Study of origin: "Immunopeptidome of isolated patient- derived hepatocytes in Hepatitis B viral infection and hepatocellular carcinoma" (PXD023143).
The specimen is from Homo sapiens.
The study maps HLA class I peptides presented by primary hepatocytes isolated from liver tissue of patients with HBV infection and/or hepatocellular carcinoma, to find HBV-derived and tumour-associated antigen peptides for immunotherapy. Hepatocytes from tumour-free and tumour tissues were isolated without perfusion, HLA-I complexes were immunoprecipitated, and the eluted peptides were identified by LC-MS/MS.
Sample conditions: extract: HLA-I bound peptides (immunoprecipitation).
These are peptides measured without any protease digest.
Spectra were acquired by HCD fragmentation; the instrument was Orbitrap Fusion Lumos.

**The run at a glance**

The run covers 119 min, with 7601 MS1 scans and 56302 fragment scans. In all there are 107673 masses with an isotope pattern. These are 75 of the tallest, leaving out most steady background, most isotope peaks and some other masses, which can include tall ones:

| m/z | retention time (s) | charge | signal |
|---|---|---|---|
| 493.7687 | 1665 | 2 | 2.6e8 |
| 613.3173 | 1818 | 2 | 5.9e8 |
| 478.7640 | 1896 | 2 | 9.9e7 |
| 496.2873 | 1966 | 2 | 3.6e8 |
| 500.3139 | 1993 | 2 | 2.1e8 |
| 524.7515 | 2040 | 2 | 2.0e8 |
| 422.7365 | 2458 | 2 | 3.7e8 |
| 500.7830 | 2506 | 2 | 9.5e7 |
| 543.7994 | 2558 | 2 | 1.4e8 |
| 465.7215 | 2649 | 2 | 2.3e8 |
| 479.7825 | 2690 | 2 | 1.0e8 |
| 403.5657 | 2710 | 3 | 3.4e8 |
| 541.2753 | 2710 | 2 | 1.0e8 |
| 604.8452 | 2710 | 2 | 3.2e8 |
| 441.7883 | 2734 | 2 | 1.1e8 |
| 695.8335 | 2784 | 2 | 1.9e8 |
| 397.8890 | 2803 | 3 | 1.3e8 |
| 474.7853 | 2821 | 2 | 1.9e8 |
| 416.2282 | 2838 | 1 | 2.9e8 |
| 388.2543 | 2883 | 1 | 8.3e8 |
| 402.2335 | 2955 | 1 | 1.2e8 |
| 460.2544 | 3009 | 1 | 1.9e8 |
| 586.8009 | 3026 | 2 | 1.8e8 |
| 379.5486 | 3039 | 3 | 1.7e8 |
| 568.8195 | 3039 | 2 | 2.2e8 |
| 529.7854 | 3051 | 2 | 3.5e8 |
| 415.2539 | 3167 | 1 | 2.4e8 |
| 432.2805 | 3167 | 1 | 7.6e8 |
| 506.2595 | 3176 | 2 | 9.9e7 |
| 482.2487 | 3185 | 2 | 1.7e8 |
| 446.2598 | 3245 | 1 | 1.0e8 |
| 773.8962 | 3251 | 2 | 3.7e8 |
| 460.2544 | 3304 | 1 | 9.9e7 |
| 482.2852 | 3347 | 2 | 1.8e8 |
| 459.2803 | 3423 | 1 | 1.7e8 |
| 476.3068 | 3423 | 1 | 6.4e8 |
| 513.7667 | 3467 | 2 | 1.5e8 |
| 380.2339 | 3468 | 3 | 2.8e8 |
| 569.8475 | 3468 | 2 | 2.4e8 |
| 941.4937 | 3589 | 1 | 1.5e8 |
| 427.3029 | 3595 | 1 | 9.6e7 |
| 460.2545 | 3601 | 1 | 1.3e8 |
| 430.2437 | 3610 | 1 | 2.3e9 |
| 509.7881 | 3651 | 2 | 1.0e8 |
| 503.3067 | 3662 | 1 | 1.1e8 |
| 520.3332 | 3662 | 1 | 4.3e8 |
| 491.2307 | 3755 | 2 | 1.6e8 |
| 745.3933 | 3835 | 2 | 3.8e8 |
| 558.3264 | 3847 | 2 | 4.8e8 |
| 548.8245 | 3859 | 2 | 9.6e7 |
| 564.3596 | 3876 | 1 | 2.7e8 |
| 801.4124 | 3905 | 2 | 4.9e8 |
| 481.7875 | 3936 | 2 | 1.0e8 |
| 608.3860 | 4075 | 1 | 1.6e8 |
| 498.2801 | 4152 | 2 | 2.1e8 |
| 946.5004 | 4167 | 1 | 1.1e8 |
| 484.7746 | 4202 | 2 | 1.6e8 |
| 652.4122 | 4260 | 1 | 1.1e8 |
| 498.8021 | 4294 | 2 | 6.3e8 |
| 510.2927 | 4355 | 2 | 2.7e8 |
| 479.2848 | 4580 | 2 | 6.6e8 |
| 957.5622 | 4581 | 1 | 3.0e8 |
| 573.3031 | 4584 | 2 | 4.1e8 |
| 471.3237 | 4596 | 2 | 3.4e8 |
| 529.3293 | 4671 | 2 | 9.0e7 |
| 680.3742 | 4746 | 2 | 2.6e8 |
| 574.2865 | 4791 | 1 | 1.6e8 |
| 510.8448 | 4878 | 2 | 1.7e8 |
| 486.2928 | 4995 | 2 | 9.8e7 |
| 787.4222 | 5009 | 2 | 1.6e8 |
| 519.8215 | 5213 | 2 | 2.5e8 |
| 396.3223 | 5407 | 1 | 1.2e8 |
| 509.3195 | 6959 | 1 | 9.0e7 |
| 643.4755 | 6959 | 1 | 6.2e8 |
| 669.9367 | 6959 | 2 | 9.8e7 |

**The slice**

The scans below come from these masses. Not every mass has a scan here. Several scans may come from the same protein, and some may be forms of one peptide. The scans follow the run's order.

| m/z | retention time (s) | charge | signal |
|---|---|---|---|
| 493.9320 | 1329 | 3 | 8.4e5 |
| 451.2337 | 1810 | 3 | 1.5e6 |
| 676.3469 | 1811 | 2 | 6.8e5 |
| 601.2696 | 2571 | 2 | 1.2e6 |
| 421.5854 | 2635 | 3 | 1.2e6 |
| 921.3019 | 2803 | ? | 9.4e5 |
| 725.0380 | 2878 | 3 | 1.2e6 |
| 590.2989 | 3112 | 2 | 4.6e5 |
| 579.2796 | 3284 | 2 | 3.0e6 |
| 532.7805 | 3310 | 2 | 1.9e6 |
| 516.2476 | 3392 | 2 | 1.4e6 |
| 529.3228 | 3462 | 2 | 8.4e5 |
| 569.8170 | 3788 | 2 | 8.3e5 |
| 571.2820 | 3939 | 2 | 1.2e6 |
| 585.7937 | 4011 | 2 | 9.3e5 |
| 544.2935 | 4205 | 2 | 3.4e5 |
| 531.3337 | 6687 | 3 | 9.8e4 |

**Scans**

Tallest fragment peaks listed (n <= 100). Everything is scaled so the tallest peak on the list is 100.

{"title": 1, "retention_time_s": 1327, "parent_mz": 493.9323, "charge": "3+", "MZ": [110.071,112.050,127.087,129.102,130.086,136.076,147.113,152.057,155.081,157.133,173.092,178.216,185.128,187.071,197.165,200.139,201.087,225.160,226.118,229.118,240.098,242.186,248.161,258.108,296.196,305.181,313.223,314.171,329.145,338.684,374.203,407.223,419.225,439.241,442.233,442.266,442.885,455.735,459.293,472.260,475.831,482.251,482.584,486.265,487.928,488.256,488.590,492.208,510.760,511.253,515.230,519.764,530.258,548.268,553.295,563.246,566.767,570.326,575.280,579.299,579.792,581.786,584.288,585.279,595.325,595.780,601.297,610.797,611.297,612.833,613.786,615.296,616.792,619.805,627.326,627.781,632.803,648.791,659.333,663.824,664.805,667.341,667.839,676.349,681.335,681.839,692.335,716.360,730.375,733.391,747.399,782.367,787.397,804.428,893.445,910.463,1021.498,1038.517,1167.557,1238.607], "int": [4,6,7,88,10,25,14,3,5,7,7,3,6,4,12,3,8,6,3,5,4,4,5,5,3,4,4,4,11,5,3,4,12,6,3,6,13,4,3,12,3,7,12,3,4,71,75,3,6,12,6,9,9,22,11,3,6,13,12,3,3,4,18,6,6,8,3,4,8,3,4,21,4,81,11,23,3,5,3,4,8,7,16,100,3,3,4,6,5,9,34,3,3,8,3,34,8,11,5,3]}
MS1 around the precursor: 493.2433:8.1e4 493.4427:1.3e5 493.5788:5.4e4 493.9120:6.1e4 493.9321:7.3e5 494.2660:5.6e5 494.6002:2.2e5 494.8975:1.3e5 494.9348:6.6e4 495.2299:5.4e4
Best hit: KLAEQYAKENGTK
Confidence: 99%
From: Ornithine transcarbamylase, mitochondrial (OTC, P00480)
Identified fragments:
- y1-H2O, 129.102
- y1-NH3, 130.086
- imm. Y, 136.076
- y1, 147.113
- internal LA-CO, 157.133
- internal AE-CO, 173.092
- internal LA, 185.128
- internal AK, 200.139
- internal AE, 201.087
- b2-NH3, 225.160
- internal EQ-H2O, 240.098
- b2, 242.186
- y2, 248.161
- internal EQ, 258.108
- b3-NH3, 296.196
- y3, 305.181
- b3, 313.223
- internal LAE, 314.171
- internal AEQ, 329.145
- y6++, 338.684
- y7++, 374.203
- y4, 419.225
- internal LAEQ, 442.233
- b4, 442.266
- y8++, 455.735
- parent-H2O+++, 487.928
- parent-NH3+++, 488.256
- parent-NH3+++ 13C, 488.590
- internal AEQY, 492.208
- y9-H2O++, 510.760
- y9-NH3++, 511.253
- y9++, 519.764
- y5-H2O, 530.258
- y5, 548.268
- b5-NH3, 553.295
- b5, 570.326
- y10-H2O++, 575.280
- b10-H2O++, 579.299
- b10-NH3++, 579.792
- y10++, 584.288
- y11-H2O++, 610.797
- y11-NH3++, 611.297
- y11++, 619.805
- y6-NH3, 659.333
- b12++, 667.341
- y12-NH3++, 667.839
- b6-NH3, 716.360
- y7-NH3, 730.375
- b6, 733.391
- y7, 747.399
- b7-NH3, 787.397
- b7, 804.428
- y8-NH3, 893.445
- y8, 910.463
- y9-NH3, 1021.498
- y9, 1038.517
- y10, 1167.557
- y11, 1238.607

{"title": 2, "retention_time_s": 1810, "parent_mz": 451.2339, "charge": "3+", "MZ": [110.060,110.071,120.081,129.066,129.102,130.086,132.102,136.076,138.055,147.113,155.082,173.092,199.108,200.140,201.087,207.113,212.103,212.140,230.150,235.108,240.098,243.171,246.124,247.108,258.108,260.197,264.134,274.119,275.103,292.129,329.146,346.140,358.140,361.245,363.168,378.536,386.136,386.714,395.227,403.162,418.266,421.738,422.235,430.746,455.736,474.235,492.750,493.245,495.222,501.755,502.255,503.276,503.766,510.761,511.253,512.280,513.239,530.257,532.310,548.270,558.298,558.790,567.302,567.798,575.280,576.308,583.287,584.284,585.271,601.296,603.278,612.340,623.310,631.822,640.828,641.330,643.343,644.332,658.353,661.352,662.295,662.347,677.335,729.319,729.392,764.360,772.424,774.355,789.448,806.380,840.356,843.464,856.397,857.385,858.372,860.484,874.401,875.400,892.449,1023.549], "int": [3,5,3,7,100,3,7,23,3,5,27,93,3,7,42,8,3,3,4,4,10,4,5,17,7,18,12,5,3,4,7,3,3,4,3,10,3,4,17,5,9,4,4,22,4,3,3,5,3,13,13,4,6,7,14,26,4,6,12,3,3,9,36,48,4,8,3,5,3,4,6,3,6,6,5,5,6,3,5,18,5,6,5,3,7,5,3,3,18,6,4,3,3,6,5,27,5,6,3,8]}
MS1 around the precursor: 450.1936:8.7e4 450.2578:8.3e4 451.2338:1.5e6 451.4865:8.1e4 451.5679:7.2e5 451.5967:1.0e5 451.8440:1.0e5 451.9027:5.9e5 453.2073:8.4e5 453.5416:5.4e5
Best hit: AEQYAKENGTKL
Confidence: 99%
From: Ornithine transcarbamylase, mitochondrial (OTC, P00480)
Identified fragments:
- y1, 132.102
- imm. Y, 136.076
- a2, 173.092
- internal AK, 200.140
- b2, 201.087
- internal YA-CO, 207.113
- internal TK-H2O, 212.140
- internal TK, 230.150
- internal YA, 235.108
- internal EQ-H2O, 240.098
- y2-NH3, 243.171
- internal EQ, 258.108
- y2, 260.197
- internal QY-CO, 264.134
- internal QY, 292.129
- b3, 329.146
- y3, 361.245
- internal QYA, 363.168
- y7-NH3++, 386.714
- y7++, 395.227
- y4, 418.266
- y8-H2O++, 421.738
- y8-NH3++, 422.235
- y8++, 430.746
- y9-H2O++, 503.276
- y9-NH3++, 503.766
- y9++, 512.280
- y5, 532.310
- y10-H2O++, 567.302
- y10-NH3++, 567.798
- y10++, 576.308
- y11-H2O++, 631.822
- y11++, 640.828
- y11++ 13C, 641.330
- y6-H2O, 643.343
- y6-NH3, 644.332
- y6, 661.352
- y7-NH3, 772.424
- y7, 789.448
- y8-NH3, 843.464
- y8, 860.484
- y9, 1023.549

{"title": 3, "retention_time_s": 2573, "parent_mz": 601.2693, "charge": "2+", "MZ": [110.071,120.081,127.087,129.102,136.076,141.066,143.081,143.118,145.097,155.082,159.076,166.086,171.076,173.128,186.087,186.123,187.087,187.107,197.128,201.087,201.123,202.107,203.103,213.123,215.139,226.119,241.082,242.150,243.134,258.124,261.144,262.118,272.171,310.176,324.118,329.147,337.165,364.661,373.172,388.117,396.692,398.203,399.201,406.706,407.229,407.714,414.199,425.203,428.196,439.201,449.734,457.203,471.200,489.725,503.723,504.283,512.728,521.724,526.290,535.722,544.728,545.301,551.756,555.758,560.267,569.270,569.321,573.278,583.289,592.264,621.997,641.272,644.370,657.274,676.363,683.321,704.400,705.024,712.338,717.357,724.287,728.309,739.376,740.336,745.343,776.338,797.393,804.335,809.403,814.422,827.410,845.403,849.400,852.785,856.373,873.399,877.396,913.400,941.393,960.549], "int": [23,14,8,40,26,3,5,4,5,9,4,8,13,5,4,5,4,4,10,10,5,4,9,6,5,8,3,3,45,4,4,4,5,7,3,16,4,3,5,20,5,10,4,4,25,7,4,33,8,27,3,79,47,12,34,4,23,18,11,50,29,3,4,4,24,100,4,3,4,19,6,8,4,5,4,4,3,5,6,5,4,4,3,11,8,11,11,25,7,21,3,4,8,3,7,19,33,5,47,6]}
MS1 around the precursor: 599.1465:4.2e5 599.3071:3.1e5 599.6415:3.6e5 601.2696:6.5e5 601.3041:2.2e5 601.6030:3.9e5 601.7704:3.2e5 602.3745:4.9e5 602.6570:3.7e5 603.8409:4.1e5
Best hit: [Gln->pyro-Glu]-QEM[Oxidation]PRYHEL
Confidence: 99%
From: Nectin-2 (NECTIN2, Q92692)
Identified fragments:
- imm. H, 110.071
- imm. Y, 136.076
- b2, 241.082
- y2-H2O, 243.134
- y2, 261.144
- b3-CH4SO, 324.118
- b3, 388.117
- y3, 398.203
- y6-NH3++, 399.201
- y6++, 407.714
- b7++, 471.200
- b8++, 535.722
- parent-CH4SO++, 569.270
- parent-H2O++, 592.264
- b5, 641.272
- b6-CH4SO, 740.336
- a6, 776.338
- y6-NH3, 797.393
- b6, 804.335
- y6, 814.422
- b7-CH4SO, 877.396
- a7, 913.400
- b7, 941.393

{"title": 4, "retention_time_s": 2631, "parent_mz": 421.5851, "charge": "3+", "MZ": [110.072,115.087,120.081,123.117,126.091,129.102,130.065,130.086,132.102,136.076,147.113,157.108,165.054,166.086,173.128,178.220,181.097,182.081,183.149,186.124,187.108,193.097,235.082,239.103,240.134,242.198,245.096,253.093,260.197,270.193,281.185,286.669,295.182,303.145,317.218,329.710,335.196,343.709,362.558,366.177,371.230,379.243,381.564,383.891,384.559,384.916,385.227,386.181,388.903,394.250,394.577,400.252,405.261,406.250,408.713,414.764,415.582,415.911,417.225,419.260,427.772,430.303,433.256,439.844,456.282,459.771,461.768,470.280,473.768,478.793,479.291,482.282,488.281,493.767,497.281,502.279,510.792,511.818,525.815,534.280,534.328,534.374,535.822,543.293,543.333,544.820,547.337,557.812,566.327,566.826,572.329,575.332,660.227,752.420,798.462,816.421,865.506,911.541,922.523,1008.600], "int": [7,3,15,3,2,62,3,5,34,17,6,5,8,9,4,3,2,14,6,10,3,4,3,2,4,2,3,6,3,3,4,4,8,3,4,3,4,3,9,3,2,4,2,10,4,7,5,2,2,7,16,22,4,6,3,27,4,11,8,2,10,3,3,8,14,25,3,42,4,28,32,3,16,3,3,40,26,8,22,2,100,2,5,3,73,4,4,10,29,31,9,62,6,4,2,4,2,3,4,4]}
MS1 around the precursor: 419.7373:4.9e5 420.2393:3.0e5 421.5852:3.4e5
Best hit: RIYRPM[Oxidation]IGKL
Confidence: 99%
From: 2-5A-dependent ribonuclease (RNASEL, Q05823)
Identified fragments:
- y1, 132.102
- imm. Y, 136.076
- a2, 242.198
- y2, 260.197
- b2, 270.193
- b4-NH3++, 286.669
- b4++, 295.182
- y3, 317.218
- b5-NH3++, 335.196
- b5++, 343.709
- parent-CH4SO+++, 400.252
- a3, 405.261
- b6-NH3++, 408.713
- parent-H2O+++, 415.582
- parent-NH3+++, 415.911
- b6++, 417.225
- y4, 430.303
- b3, 433.256
- b7++, 473.768
- b8-NH3++, 493.767
- y8++, 497.281
- b8++, 502.279
- b9-NH3++, 557.812
- b9++, 566.327
- b9++ 13C, 566.826
- b4-NH3, 572.329
- b6-NH3, 816.421

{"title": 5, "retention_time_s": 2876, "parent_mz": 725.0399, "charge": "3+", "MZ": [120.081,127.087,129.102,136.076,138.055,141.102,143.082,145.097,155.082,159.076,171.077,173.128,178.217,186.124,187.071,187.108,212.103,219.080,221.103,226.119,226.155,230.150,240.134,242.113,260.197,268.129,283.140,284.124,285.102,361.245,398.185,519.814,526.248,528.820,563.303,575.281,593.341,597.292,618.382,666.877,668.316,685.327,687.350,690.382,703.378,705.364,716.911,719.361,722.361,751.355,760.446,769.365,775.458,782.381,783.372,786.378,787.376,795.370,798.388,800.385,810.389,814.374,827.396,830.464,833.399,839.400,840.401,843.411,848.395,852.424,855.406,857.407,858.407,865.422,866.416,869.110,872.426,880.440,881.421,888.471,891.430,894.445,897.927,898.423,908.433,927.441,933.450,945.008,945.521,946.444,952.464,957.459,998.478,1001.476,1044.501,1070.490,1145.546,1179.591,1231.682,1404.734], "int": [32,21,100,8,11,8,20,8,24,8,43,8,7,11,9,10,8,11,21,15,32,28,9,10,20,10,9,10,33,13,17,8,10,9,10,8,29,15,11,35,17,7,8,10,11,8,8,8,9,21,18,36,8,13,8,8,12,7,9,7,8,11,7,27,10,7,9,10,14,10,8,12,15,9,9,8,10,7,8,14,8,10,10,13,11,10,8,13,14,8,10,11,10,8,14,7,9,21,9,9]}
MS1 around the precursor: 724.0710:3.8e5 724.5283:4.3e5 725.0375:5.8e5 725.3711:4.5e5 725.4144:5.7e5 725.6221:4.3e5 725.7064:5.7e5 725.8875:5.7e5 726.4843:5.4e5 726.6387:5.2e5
Best hit: M[Oxidation]HLQAATPKGYEPDASVTKL
Confidence: 99%
From: Ornithine transcarbamylase, mitochondrial (OTC, P00480)
Identified fragments:
- imm. Y, 136.076
- b2-CH4SO, 221.103
- y2, 260.197
- internal PDA, 284.124
- b2, 285.102
- y3, 361.245
- b3, 398.185
- b4, 526.248
- internal PKGYE, 575.281
- b5, 597.292
- y6, 618.382
- b6, 668.316
- b7-CH4SO, 705.364
- parent-NH3+++, 719.361
- b7-H2O, 751.355
- b7, 769.365
- y8, 830.464
- b16++, 857.407
- b8, 866.416
- y17++, 888.471
- b17-H2O++, 897.927
- b17-NH3++, 898.423
- y18++, 945.008
- b18++, 957.459
- y11, 1179.591
- y13, 1404.734

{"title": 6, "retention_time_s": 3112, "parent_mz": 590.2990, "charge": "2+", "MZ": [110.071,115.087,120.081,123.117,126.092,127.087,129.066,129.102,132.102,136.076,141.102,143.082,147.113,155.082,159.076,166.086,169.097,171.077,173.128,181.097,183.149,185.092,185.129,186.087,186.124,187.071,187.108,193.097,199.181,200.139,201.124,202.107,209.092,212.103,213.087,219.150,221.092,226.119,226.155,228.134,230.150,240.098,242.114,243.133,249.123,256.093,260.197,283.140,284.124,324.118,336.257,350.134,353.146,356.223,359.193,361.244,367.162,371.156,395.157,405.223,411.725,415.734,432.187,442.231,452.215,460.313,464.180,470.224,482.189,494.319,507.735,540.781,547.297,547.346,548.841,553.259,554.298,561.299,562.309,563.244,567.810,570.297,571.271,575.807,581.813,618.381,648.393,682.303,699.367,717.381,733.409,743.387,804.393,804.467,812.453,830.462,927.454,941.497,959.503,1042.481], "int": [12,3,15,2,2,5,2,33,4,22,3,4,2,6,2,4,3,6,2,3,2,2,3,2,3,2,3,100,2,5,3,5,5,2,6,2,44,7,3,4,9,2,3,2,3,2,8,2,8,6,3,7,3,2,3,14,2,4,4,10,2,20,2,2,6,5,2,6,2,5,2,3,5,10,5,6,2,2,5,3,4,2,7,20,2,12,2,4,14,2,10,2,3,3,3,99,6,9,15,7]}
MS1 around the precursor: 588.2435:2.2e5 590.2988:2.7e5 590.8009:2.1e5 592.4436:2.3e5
Relative to scan 5, this peptide measures about 993.51 Da lighter. Recurring here: that scan's y2, y3, y6 and y8.
Best hit: GYEPDASVTKL
Confidence: 99%
From: Ornithine transcarbamylase, mitochondrial (OTC, P00480)
Identified fragments:
- y1, 132.102
- imm. Y, 136.076
- internal AS, 159.076
- internal SV-H2O, 169.097
- internal VT-CO, 173.128
- internal PD-CO, 185.092
- internal DA, 187.071
- internal SV, 187.108
- a2, 193.097
- internal VT, 201.124
- internal PD, 213.087
- b2, 221.092
- internal TK, 230.150
- y2, 260.197
- internal PDA, 284.124
- b3, 350.134
- internal ASVT, 359.193
- y3, 361.244
- internal PDAS, 371.156
- y8++, 415.734
- y4, 460.313
- internal PDASV, 470.224
- y5, 547.346
- internal PDASVT, 571.271
- y6, 618.381
- y7, 733.409
- y8-H2O, 812.453
- y8, 830.462
- y9-H2O, 941.497
- y9, 959.503

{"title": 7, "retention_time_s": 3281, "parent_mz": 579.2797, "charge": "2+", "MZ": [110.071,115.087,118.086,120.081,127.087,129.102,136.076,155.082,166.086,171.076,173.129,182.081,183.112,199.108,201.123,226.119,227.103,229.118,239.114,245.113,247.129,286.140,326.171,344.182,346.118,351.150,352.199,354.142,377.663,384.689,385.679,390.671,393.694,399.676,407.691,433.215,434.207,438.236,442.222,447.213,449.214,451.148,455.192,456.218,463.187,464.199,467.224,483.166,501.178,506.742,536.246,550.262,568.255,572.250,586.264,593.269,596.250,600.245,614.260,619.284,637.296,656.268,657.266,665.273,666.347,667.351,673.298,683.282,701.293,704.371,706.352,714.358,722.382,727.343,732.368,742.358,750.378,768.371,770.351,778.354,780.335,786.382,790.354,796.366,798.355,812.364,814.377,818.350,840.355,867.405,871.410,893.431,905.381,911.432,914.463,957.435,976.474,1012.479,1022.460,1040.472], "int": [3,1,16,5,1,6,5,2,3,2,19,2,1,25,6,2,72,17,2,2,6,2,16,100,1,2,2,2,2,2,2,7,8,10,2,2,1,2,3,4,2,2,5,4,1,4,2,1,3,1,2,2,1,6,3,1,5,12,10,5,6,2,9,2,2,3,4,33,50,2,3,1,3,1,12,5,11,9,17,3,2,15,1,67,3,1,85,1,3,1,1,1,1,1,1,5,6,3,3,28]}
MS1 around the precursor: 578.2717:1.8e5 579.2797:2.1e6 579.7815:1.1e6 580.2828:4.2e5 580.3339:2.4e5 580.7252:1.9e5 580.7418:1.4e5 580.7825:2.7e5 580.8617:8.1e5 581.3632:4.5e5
Best hit: SLM[Oxidation]DHTIPEV
Confidence: 99%
From: Syntenin-1 (SDCBP, O00560)
Identified fragments:
- imm. H, 110.071
- y1, 118.086
- a2, 173.129
- b2-H2O, 183.112
- internal PE-CO, 199.108
- b2, 201.123
- internal PE, 227.103
- y2-H2O, 229.118
- internal HT, 239.114
- y2, 247.129
- y3-H2O, 326.171
- y3, 344.182
- b6++, 351.150
- internal HTI, 352.199
- internal DHT, 354.142
- b7++, 407.691
- b8-H2O++, 447.213
- b8++, 456.218
- b4, 463.187
- internal DHTI, 467.224
- internal M[Oxidation]DHT, 501.178
- b5-CH4SO, 536.246
- a5, 572.250
- b5, 600.245
- b6-CH4SO, 637.296
- a6, 673.298
- b6-H2O, 683.282
- b6, 701.293
- b7-CH4SO, 750.378
- a7, 786.382
- b7-H2O, 796.366
- b7, 814.377
- y8-CH4SO, 893.431
- b8, 911.432
- y8, 957.435
- b9-CH4SO, 976.474
- a9, 1012.479
- b9-H2O, 1022.460
- b9, 1040.472

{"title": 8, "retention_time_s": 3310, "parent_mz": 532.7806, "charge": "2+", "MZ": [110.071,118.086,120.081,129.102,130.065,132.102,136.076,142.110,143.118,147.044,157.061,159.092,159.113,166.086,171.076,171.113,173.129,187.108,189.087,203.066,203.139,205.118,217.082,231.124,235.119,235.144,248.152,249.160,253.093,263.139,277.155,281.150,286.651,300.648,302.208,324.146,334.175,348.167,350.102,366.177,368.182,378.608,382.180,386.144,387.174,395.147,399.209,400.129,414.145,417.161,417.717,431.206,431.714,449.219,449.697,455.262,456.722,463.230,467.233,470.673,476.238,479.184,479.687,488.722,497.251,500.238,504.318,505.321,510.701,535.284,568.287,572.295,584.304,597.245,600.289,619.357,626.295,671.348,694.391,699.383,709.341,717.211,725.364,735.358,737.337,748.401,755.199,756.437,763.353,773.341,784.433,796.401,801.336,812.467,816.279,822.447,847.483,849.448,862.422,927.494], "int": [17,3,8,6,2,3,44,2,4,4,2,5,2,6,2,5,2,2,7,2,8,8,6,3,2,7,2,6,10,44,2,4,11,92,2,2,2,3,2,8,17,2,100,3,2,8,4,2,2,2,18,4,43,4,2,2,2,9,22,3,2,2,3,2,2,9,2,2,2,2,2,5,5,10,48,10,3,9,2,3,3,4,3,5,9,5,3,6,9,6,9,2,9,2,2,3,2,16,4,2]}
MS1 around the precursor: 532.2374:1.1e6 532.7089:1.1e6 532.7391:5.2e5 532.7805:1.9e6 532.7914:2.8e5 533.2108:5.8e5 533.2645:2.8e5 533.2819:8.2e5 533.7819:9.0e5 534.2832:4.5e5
Best hit: HDLPHYVAL
Confidence: 99%
From: Bridge-like lipid transfer protein family member 2 (BLTP2, Q14667)
Identified fragments:
- imm. H, 110.071
- y1, 132.102
- imm. Y, 136.076
- internal VA-CO, 143.118
- internal VA, 171.113
- y2, 203.139
- internal PH, 235.119
- internal YV-CO, 235.144
- b2, 253.093
- internal YV, 263.139
- b5++, 300.648
- y3, 302.208
- internal YVA, 334.175
- b3-H2O, 348.167
- b3, 366.177
- b6++, 382.180
- b7++, 431.714
- b4, 463.230
- b8++, 467.233
- internal PHYV, 497.251
- internal PHYVA, 568.287
- a5, 572.295
- b5, 600.289
- y6, 699.383
- a6, 735.358
- b6, 763.353
- y7, 812.467
- b7, 862.422
- y8, 927.494

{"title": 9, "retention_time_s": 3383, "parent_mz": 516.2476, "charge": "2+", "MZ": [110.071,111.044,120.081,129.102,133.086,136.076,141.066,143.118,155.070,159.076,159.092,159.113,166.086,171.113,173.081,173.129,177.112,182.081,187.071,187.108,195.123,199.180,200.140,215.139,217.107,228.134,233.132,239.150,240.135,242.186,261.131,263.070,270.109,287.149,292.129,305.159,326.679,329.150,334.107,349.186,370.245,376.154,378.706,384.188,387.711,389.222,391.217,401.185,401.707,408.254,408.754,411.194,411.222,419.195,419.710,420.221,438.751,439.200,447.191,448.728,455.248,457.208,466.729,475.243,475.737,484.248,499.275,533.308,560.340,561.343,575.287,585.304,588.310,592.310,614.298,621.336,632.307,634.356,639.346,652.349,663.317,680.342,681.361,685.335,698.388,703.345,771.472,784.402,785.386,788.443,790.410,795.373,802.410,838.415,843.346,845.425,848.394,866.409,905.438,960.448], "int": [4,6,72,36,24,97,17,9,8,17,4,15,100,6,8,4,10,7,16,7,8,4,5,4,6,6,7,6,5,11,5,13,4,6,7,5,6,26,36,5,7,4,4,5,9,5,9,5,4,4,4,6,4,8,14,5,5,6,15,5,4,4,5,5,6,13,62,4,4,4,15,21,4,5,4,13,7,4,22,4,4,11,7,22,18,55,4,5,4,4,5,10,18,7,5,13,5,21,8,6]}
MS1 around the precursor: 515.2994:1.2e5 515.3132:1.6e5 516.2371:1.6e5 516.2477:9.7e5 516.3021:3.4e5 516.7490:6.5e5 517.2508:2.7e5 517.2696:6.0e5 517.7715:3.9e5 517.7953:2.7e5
Best hit: ADM[Oxidation]LKQYF
Confidence: 99%
From: Rho GTPase-activating protein 7 (DLC1, Q96QB1)
Identified fragments:
- imm. F, 120.081
- imm. Y, 136.076
- a2, 159.076
- y1, 166.086
- b2, 187.071
- internal LK, 242.186
- internal DM[Oxidation], 263.070
- b3-CH4SO, 270.109
- internal QY, 292.129
- y2, 329.150
- b3, 334.107
- internal LKQ, 370.245
- internal DM[Oxidation]L, 376.154
- internal M[Oxidation]LK, 389.222
- a4, 419.195
- internal KQY, 420.221
- y3-H2O, 439.200
- b4, 447.191
- y3, 457.208
- parent-CH4SO++, 484.248
- internal LKQY, 533.308
- b5, 575.287
- y4, 585.304
- b6-CH4SO, 639.346
- y5-NH3, 681.361
- b6-H2O, 685.335
- y5, 698.388
- b6, 703.345
- b7-CH4SO, 802.410
- a7, 838.415
- y6, 845.425
- b7-H2O, 848.394
- b7, 866.409
- y7, 960.448

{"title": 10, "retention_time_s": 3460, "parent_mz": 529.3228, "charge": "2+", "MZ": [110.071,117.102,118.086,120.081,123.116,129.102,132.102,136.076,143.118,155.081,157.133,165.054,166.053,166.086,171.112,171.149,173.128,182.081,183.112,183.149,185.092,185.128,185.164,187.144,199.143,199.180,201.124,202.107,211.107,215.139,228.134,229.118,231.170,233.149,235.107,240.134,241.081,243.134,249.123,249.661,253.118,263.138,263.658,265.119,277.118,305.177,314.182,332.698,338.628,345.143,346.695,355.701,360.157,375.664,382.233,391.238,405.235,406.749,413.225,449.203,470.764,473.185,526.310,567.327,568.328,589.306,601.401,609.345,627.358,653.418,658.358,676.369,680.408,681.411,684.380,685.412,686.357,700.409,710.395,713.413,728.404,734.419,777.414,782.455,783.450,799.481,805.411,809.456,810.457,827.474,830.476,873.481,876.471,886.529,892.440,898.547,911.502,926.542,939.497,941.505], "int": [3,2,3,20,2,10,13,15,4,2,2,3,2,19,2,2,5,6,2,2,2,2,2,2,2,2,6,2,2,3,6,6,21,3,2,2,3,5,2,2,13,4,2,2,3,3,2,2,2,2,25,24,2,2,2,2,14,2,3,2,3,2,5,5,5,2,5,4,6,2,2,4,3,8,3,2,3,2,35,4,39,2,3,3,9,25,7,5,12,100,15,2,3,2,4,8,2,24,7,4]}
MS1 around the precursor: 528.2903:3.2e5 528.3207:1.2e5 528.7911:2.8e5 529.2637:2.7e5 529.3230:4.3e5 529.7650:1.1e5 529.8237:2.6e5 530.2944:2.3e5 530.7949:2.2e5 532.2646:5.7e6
Best hit: RQQITTVVL
Confidence: 95%
From: Single-pass membrane and coiled-coil domain-containing protein 4 (SMCO4, Q9NRQ5)
Identified fragments:
- y1, 132.102
- internal VV-CO, 171.149
- internal TV-CO, 173.128
- internal TV-H2O, 183.112
- internal IT-CO, 187.144
- internal VV, 199.143
- internal TV, 201.124
- internal IT, 215.139
- y2, 231.170
- b4++, 263.658
- b5-H2O++, 305.177
- b5++, 314.182
- b6-H2O++, 355.701
- b7-H2O++, 405.235
- b3, 413.225
- b4, 526.310
- b5-H2O, 609.345
- b5, 627.358
- a6, 700.409
- b6-H2O, 710.395
- b6, 728.404
- a7, 799.481
- b7-H2O, 809.456
- b7, 827.474
- a8, 898.547
- b8, 926.542

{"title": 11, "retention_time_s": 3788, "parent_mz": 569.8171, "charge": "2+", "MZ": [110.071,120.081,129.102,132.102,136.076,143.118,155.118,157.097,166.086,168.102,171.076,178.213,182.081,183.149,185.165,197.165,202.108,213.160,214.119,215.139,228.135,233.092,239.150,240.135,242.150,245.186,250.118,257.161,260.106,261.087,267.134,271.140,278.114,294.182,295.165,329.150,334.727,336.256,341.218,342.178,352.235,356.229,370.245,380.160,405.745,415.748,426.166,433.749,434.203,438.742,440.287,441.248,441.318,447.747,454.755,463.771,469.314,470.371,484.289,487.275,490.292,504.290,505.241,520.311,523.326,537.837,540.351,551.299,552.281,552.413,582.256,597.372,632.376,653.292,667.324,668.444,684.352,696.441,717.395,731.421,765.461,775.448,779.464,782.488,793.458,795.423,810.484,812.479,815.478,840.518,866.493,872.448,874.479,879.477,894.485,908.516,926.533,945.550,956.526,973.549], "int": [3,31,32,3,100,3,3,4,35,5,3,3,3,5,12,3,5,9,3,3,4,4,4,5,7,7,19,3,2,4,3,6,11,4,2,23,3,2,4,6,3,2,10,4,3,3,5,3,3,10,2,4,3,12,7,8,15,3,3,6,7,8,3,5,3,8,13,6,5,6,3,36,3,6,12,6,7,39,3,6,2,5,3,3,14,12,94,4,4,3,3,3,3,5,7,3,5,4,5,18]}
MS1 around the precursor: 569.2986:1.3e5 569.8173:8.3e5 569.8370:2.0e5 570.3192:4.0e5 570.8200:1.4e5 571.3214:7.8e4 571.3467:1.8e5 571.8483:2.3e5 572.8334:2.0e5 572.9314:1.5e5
Best hit: KQIVAGVNYF
Confidence: 99%
From: Cystatin-C (CST3, P01034)
Identified fragments:
- imm. F, 120.081
- internal GV-CO, 129.102
- imm. Y, 136.076
- internal GV, 157.097
- y1, 166.086
- internal IV-CO, 185.165
- internal IV, 213.160
- internal VN, 214.119
- internal VAG, 228.135
- b2-H2O, 239.150
- b2-NH3, 240.135
- internal QI, 242.150
- internal NY-CO, 250.118
- b2, 257.161
- internal GVN, 271.140
- internal NY, 278.114
- y2, 329.150
- internal QIV, 341.218
- internal AGVN, 342.178
- b3-H2O, 352.235
- b3, 370.245
- b8++, 405.745
- y3-NH3, 426.166
- internal GVNY, 434.203
- a4, 441.318
- b4, 469.314
- b9++, 487.275
- b5-NH3, 523.326
- b5, 540.351
- y5-NH3, 582.256
- b6, 597.372
- y6-NH3, 653.292
- a7, 668.444
- b7, 696.441
- a8, 782.488
- b8-NH3, 793.458
- b8, 810.484
- a9, 945.550
- b9-NH3, 956.526
- b9, 973.549

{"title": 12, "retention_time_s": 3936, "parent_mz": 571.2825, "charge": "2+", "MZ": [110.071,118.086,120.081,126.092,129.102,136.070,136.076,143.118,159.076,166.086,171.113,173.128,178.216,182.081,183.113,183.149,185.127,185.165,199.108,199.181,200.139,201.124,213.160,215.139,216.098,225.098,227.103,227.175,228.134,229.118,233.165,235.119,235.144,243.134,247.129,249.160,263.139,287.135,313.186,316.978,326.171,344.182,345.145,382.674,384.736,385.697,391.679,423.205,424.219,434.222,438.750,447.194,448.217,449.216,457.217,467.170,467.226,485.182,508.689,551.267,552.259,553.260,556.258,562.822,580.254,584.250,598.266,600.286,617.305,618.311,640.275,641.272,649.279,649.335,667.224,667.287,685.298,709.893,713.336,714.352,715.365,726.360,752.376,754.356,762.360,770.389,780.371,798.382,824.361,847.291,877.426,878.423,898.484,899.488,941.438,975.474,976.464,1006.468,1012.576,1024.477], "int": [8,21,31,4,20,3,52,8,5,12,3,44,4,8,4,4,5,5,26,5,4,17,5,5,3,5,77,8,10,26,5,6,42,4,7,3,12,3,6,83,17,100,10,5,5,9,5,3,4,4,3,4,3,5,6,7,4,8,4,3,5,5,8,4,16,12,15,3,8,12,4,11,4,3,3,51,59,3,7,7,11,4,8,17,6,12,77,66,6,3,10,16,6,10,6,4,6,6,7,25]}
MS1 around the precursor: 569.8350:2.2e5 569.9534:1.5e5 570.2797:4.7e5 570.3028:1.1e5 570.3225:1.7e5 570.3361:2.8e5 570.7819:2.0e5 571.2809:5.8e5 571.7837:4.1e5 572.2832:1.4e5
Relative to scan 7, this peptide measures about 15.99 Da lighter. The peaks in common include that scan's b2, y1, y2 and y3. Moved by the same mass, divided by the ion's charge: scan 7's b4 to 447.194, b5 to 584.250, b6 to 685.298, b7 to 798.382, b8++ to 448.217.
Best hit: SLMDHTIPEV
Confidence: 99%
From: Syntenin-1 (SDCBP, O00560)
Identified fragments:
- imm. H, 110.071
- y1, 118.086
- a2, 173.128
- b2-H2O, 183.113
- internal PE-CO, 199.108
- b2, 201.124
- internal TI, 215.139
- internal PE, 227.103
- y2-H2O, 229.118
- y2, 247.129
- y3-H2O, 326.171
- y3, 344.182
- b4, 447.194
- b8++, 448.217
- internal DHTI, 467.226
- internal MDHT, 485.182
- a5, 556.258
- b5, 584.250
- b6-H2O, 667.287
- b6, 685.298
- a7, 770.389
- b7-H2O, 780.371
- b7, 798.382
- b8-H2O, 877.426
- y8, 941.438
- b9-H2O, 1006.468
- b9, 1024.477

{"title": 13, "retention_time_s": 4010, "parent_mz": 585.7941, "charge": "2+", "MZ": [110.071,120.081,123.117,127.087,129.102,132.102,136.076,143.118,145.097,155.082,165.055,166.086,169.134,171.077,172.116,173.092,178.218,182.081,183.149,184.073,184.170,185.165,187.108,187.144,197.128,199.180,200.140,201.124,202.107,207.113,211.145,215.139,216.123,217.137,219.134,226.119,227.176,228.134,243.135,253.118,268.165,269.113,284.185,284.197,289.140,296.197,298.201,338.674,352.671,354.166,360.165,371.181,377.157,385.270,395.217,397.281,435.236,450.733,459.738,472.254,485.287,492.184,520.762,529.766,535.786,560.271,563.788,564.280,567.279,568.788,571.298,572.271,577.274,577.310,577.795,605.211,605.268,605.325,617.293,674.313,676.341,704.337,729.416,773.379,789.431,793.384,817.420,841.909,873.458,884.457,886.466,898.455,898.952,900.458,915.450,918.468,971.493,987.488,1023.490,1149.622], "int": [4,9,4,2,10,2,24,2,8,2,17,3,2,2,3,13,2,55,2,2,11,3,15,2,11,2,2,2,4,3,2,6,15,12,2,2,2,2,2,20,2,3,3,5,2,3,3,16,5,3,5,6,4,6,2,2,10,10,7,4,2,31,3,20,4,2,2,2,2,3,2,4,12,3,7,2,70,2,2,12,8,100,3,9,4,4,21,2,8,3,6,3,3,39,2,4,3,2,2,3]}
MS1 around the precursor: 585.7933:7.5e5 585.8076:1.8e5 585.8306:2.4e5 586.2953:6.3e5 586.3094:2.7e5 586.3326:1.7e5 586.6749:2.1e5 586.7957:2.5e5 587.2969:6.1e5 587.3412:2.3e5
Best hit: [Gln->pyro-Glu]-QQHDIVITAY
Confidence: 99%
From: Aldo-keto reductase family 1 member D1 (AKR1D1, P51857)
Identified fragments:
- imm. H, 110.071
- imm. Y, 136.076
- internal TA-CO, 145.097
- internal TA-H2O, 155.082
- internal TA, 173.092
- y1, 182.081
- internal IT-CO, 187.144
- internal IT-H2O, 197.128
- internal IT, 215.139
- y2, 253.118
- b6++, 352.671
- y3, 354.166
- b3, 377.157
- b8-H2O++, 450.733
- b8++, 459.738
- b4, 492.184
- a5, 577.274
- b5, 605.268
- a6, 676.341
- b6, 704.337
- a7, 789.431
- b7, 817.420
- b8-H2O, 900.458
- b8, 918.468
- b9-H2O, 971.493

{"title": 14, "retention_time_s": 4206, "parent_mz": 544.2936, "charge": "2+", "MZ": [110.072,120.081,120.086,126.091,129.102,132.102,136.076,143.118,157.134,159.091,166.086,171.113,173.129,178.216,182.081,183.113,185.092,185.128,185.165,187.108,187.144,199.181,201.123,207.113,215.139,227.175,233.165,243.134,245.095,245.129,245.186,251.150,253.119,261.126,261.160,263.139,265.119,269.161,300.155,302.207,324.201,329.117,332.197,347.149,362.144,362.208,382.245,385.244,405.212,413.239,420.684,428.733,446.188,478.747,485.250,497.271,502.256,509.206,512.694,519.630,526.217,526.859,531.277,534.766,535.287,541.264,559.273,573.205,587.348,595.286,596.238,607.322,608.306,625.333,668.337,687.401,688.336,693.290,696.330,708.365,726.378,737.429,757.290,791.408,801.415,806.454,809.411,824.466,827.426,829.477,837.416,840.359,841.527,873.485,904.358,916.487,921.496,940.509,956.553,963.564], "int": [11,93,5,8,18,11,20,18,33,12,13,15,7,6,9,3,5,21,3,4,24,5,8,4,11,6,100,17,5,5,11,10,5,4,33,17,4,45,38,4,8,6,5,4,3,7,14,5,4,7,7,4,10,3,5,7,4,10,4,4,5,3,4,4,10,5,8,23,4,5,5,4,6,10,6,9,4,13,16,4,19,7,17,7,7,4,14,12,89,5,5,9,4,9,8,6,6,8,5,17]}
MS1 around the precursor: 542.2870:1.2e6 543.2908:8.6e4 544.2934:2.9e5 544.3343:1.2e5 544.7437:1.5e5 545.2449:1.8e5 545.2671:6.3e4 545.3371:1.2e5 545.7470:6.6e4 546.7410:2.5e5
Best hit: FLTTQDIHL
Confidence: 99%
From: Ornithine transcarbamylase, mitochondrial (OTC, P00480)
Identified fragments:
- imm. H, 110.072
- imm. F, 120.081
- y1, 132.102
- internal LT-CO, 187.144
- internal LT, 215.139
- a2, 233.165
- y2-H2O, 251.150
- b2, 261.160
- y2, 269.161
- b3, 362.208
- y3, 382.245
- y7-H2O++, 405.212
- internal TTQD, 446.188
- b8++, 478.747
- y4, 497.271
- parent-H2O++, 535.287
- y5-H2O, 607.322
- y5-NH3, 608.306
- y5, 625.333
- b6-H2O, 688.336
- y6-H2O, 708.365
- y6, 726.378
- b7-H2O, 801.415
- y7-H2O, 809.411
- y7, 827.426
- y8, 940.509

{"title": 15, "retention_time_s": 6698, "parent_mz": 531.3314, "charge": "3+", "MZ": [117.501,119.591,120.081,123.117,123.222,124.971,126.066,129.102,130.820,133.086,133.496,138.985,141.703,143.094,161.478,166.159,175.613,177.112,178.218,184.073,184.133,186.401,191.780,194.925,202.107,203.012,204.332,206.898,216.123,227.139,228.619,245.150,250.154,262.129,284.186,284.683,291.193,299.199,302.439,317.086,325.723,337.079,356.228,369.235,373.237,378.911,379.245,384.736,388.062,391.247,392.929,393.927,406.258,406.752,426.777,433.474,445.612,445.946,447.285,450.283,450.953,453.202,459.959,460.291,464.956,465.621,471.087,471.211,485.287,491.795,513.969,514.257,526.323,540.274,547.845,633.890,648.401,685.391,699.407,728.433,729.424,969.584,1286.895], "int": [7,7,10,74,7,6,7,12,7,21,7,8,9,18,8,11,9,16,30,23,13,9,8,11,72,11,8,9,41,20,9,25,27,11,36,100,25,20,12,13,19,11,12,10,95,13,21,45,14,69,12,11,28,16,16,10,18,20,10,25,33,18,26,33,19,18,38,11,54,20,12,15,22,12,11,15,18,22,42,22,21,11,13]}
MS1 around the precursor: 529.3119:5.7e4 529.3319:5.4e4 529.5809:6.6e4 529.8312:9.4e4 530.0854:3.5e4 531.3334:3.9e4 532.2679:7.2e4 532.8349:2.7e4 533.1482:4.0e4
Best hit: unknown

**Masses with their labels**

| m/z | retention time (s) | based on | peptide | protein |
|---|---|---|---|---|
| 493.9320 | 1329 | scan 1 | KLAEQYAKENGTK | OTC |
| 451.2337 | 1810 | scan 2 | AEQYAKENGTKL | OTC |
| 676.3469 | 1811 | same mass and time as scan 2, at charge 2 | AEQYAKENGTKL | OTC |
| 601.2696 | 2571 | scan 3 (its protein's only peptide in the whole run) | [Gln->pyro-Glu]-QEM[Oxidation]PRYHEL | NECTIN2 (rests on one peptide) |
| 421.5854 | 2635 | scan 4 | RIYRPM[Oxidation]IGKL | RNASEL |
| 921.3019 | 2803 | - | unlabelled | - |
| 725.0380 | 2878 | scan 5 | M[Oxidation]HLQAATPKGYEPDASVTKL | OTC |
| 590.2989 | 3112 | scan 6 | GYEPDASVTKL | OTC |
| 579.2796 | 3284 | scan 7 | SLM[Oxidation]DHTIPEV | SDCBP |
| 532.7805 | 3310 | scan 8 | HDLPHYVAL | BLTP2 |
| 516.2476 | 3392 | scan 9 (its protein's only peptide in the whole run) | ADM[Oxidation]LKQYF | DLC1 (rests on one peptide) |
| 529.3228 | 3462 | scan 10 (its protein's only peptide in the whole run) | RQQITTVVL | SMCO4 (rests on one peptide) |
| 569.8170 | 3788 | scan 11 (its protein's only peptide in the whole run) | KQIVAGVNYF | CST3 (rests on one peptide) |
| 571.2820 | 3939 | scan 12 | SLMDHTIPEV | SDCBP |
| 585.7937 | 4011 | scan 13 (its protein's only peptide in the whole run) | [Gln->pyro-Glu]-QQHDIVITAY | AKR1D1 (rests on one peptide) |
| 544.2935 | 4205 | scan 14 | FLTTQDIHL | OTC |
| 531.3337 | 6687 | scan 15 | unlabelled | - |

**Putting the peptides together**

- Scans 1, 2, 5, 6 and 14: 5 peptides of Ornithine transcarbamylase, mitochondrial (OTC, P00480). These scans cover residues 110-118 and 213-244 of its 354 residues.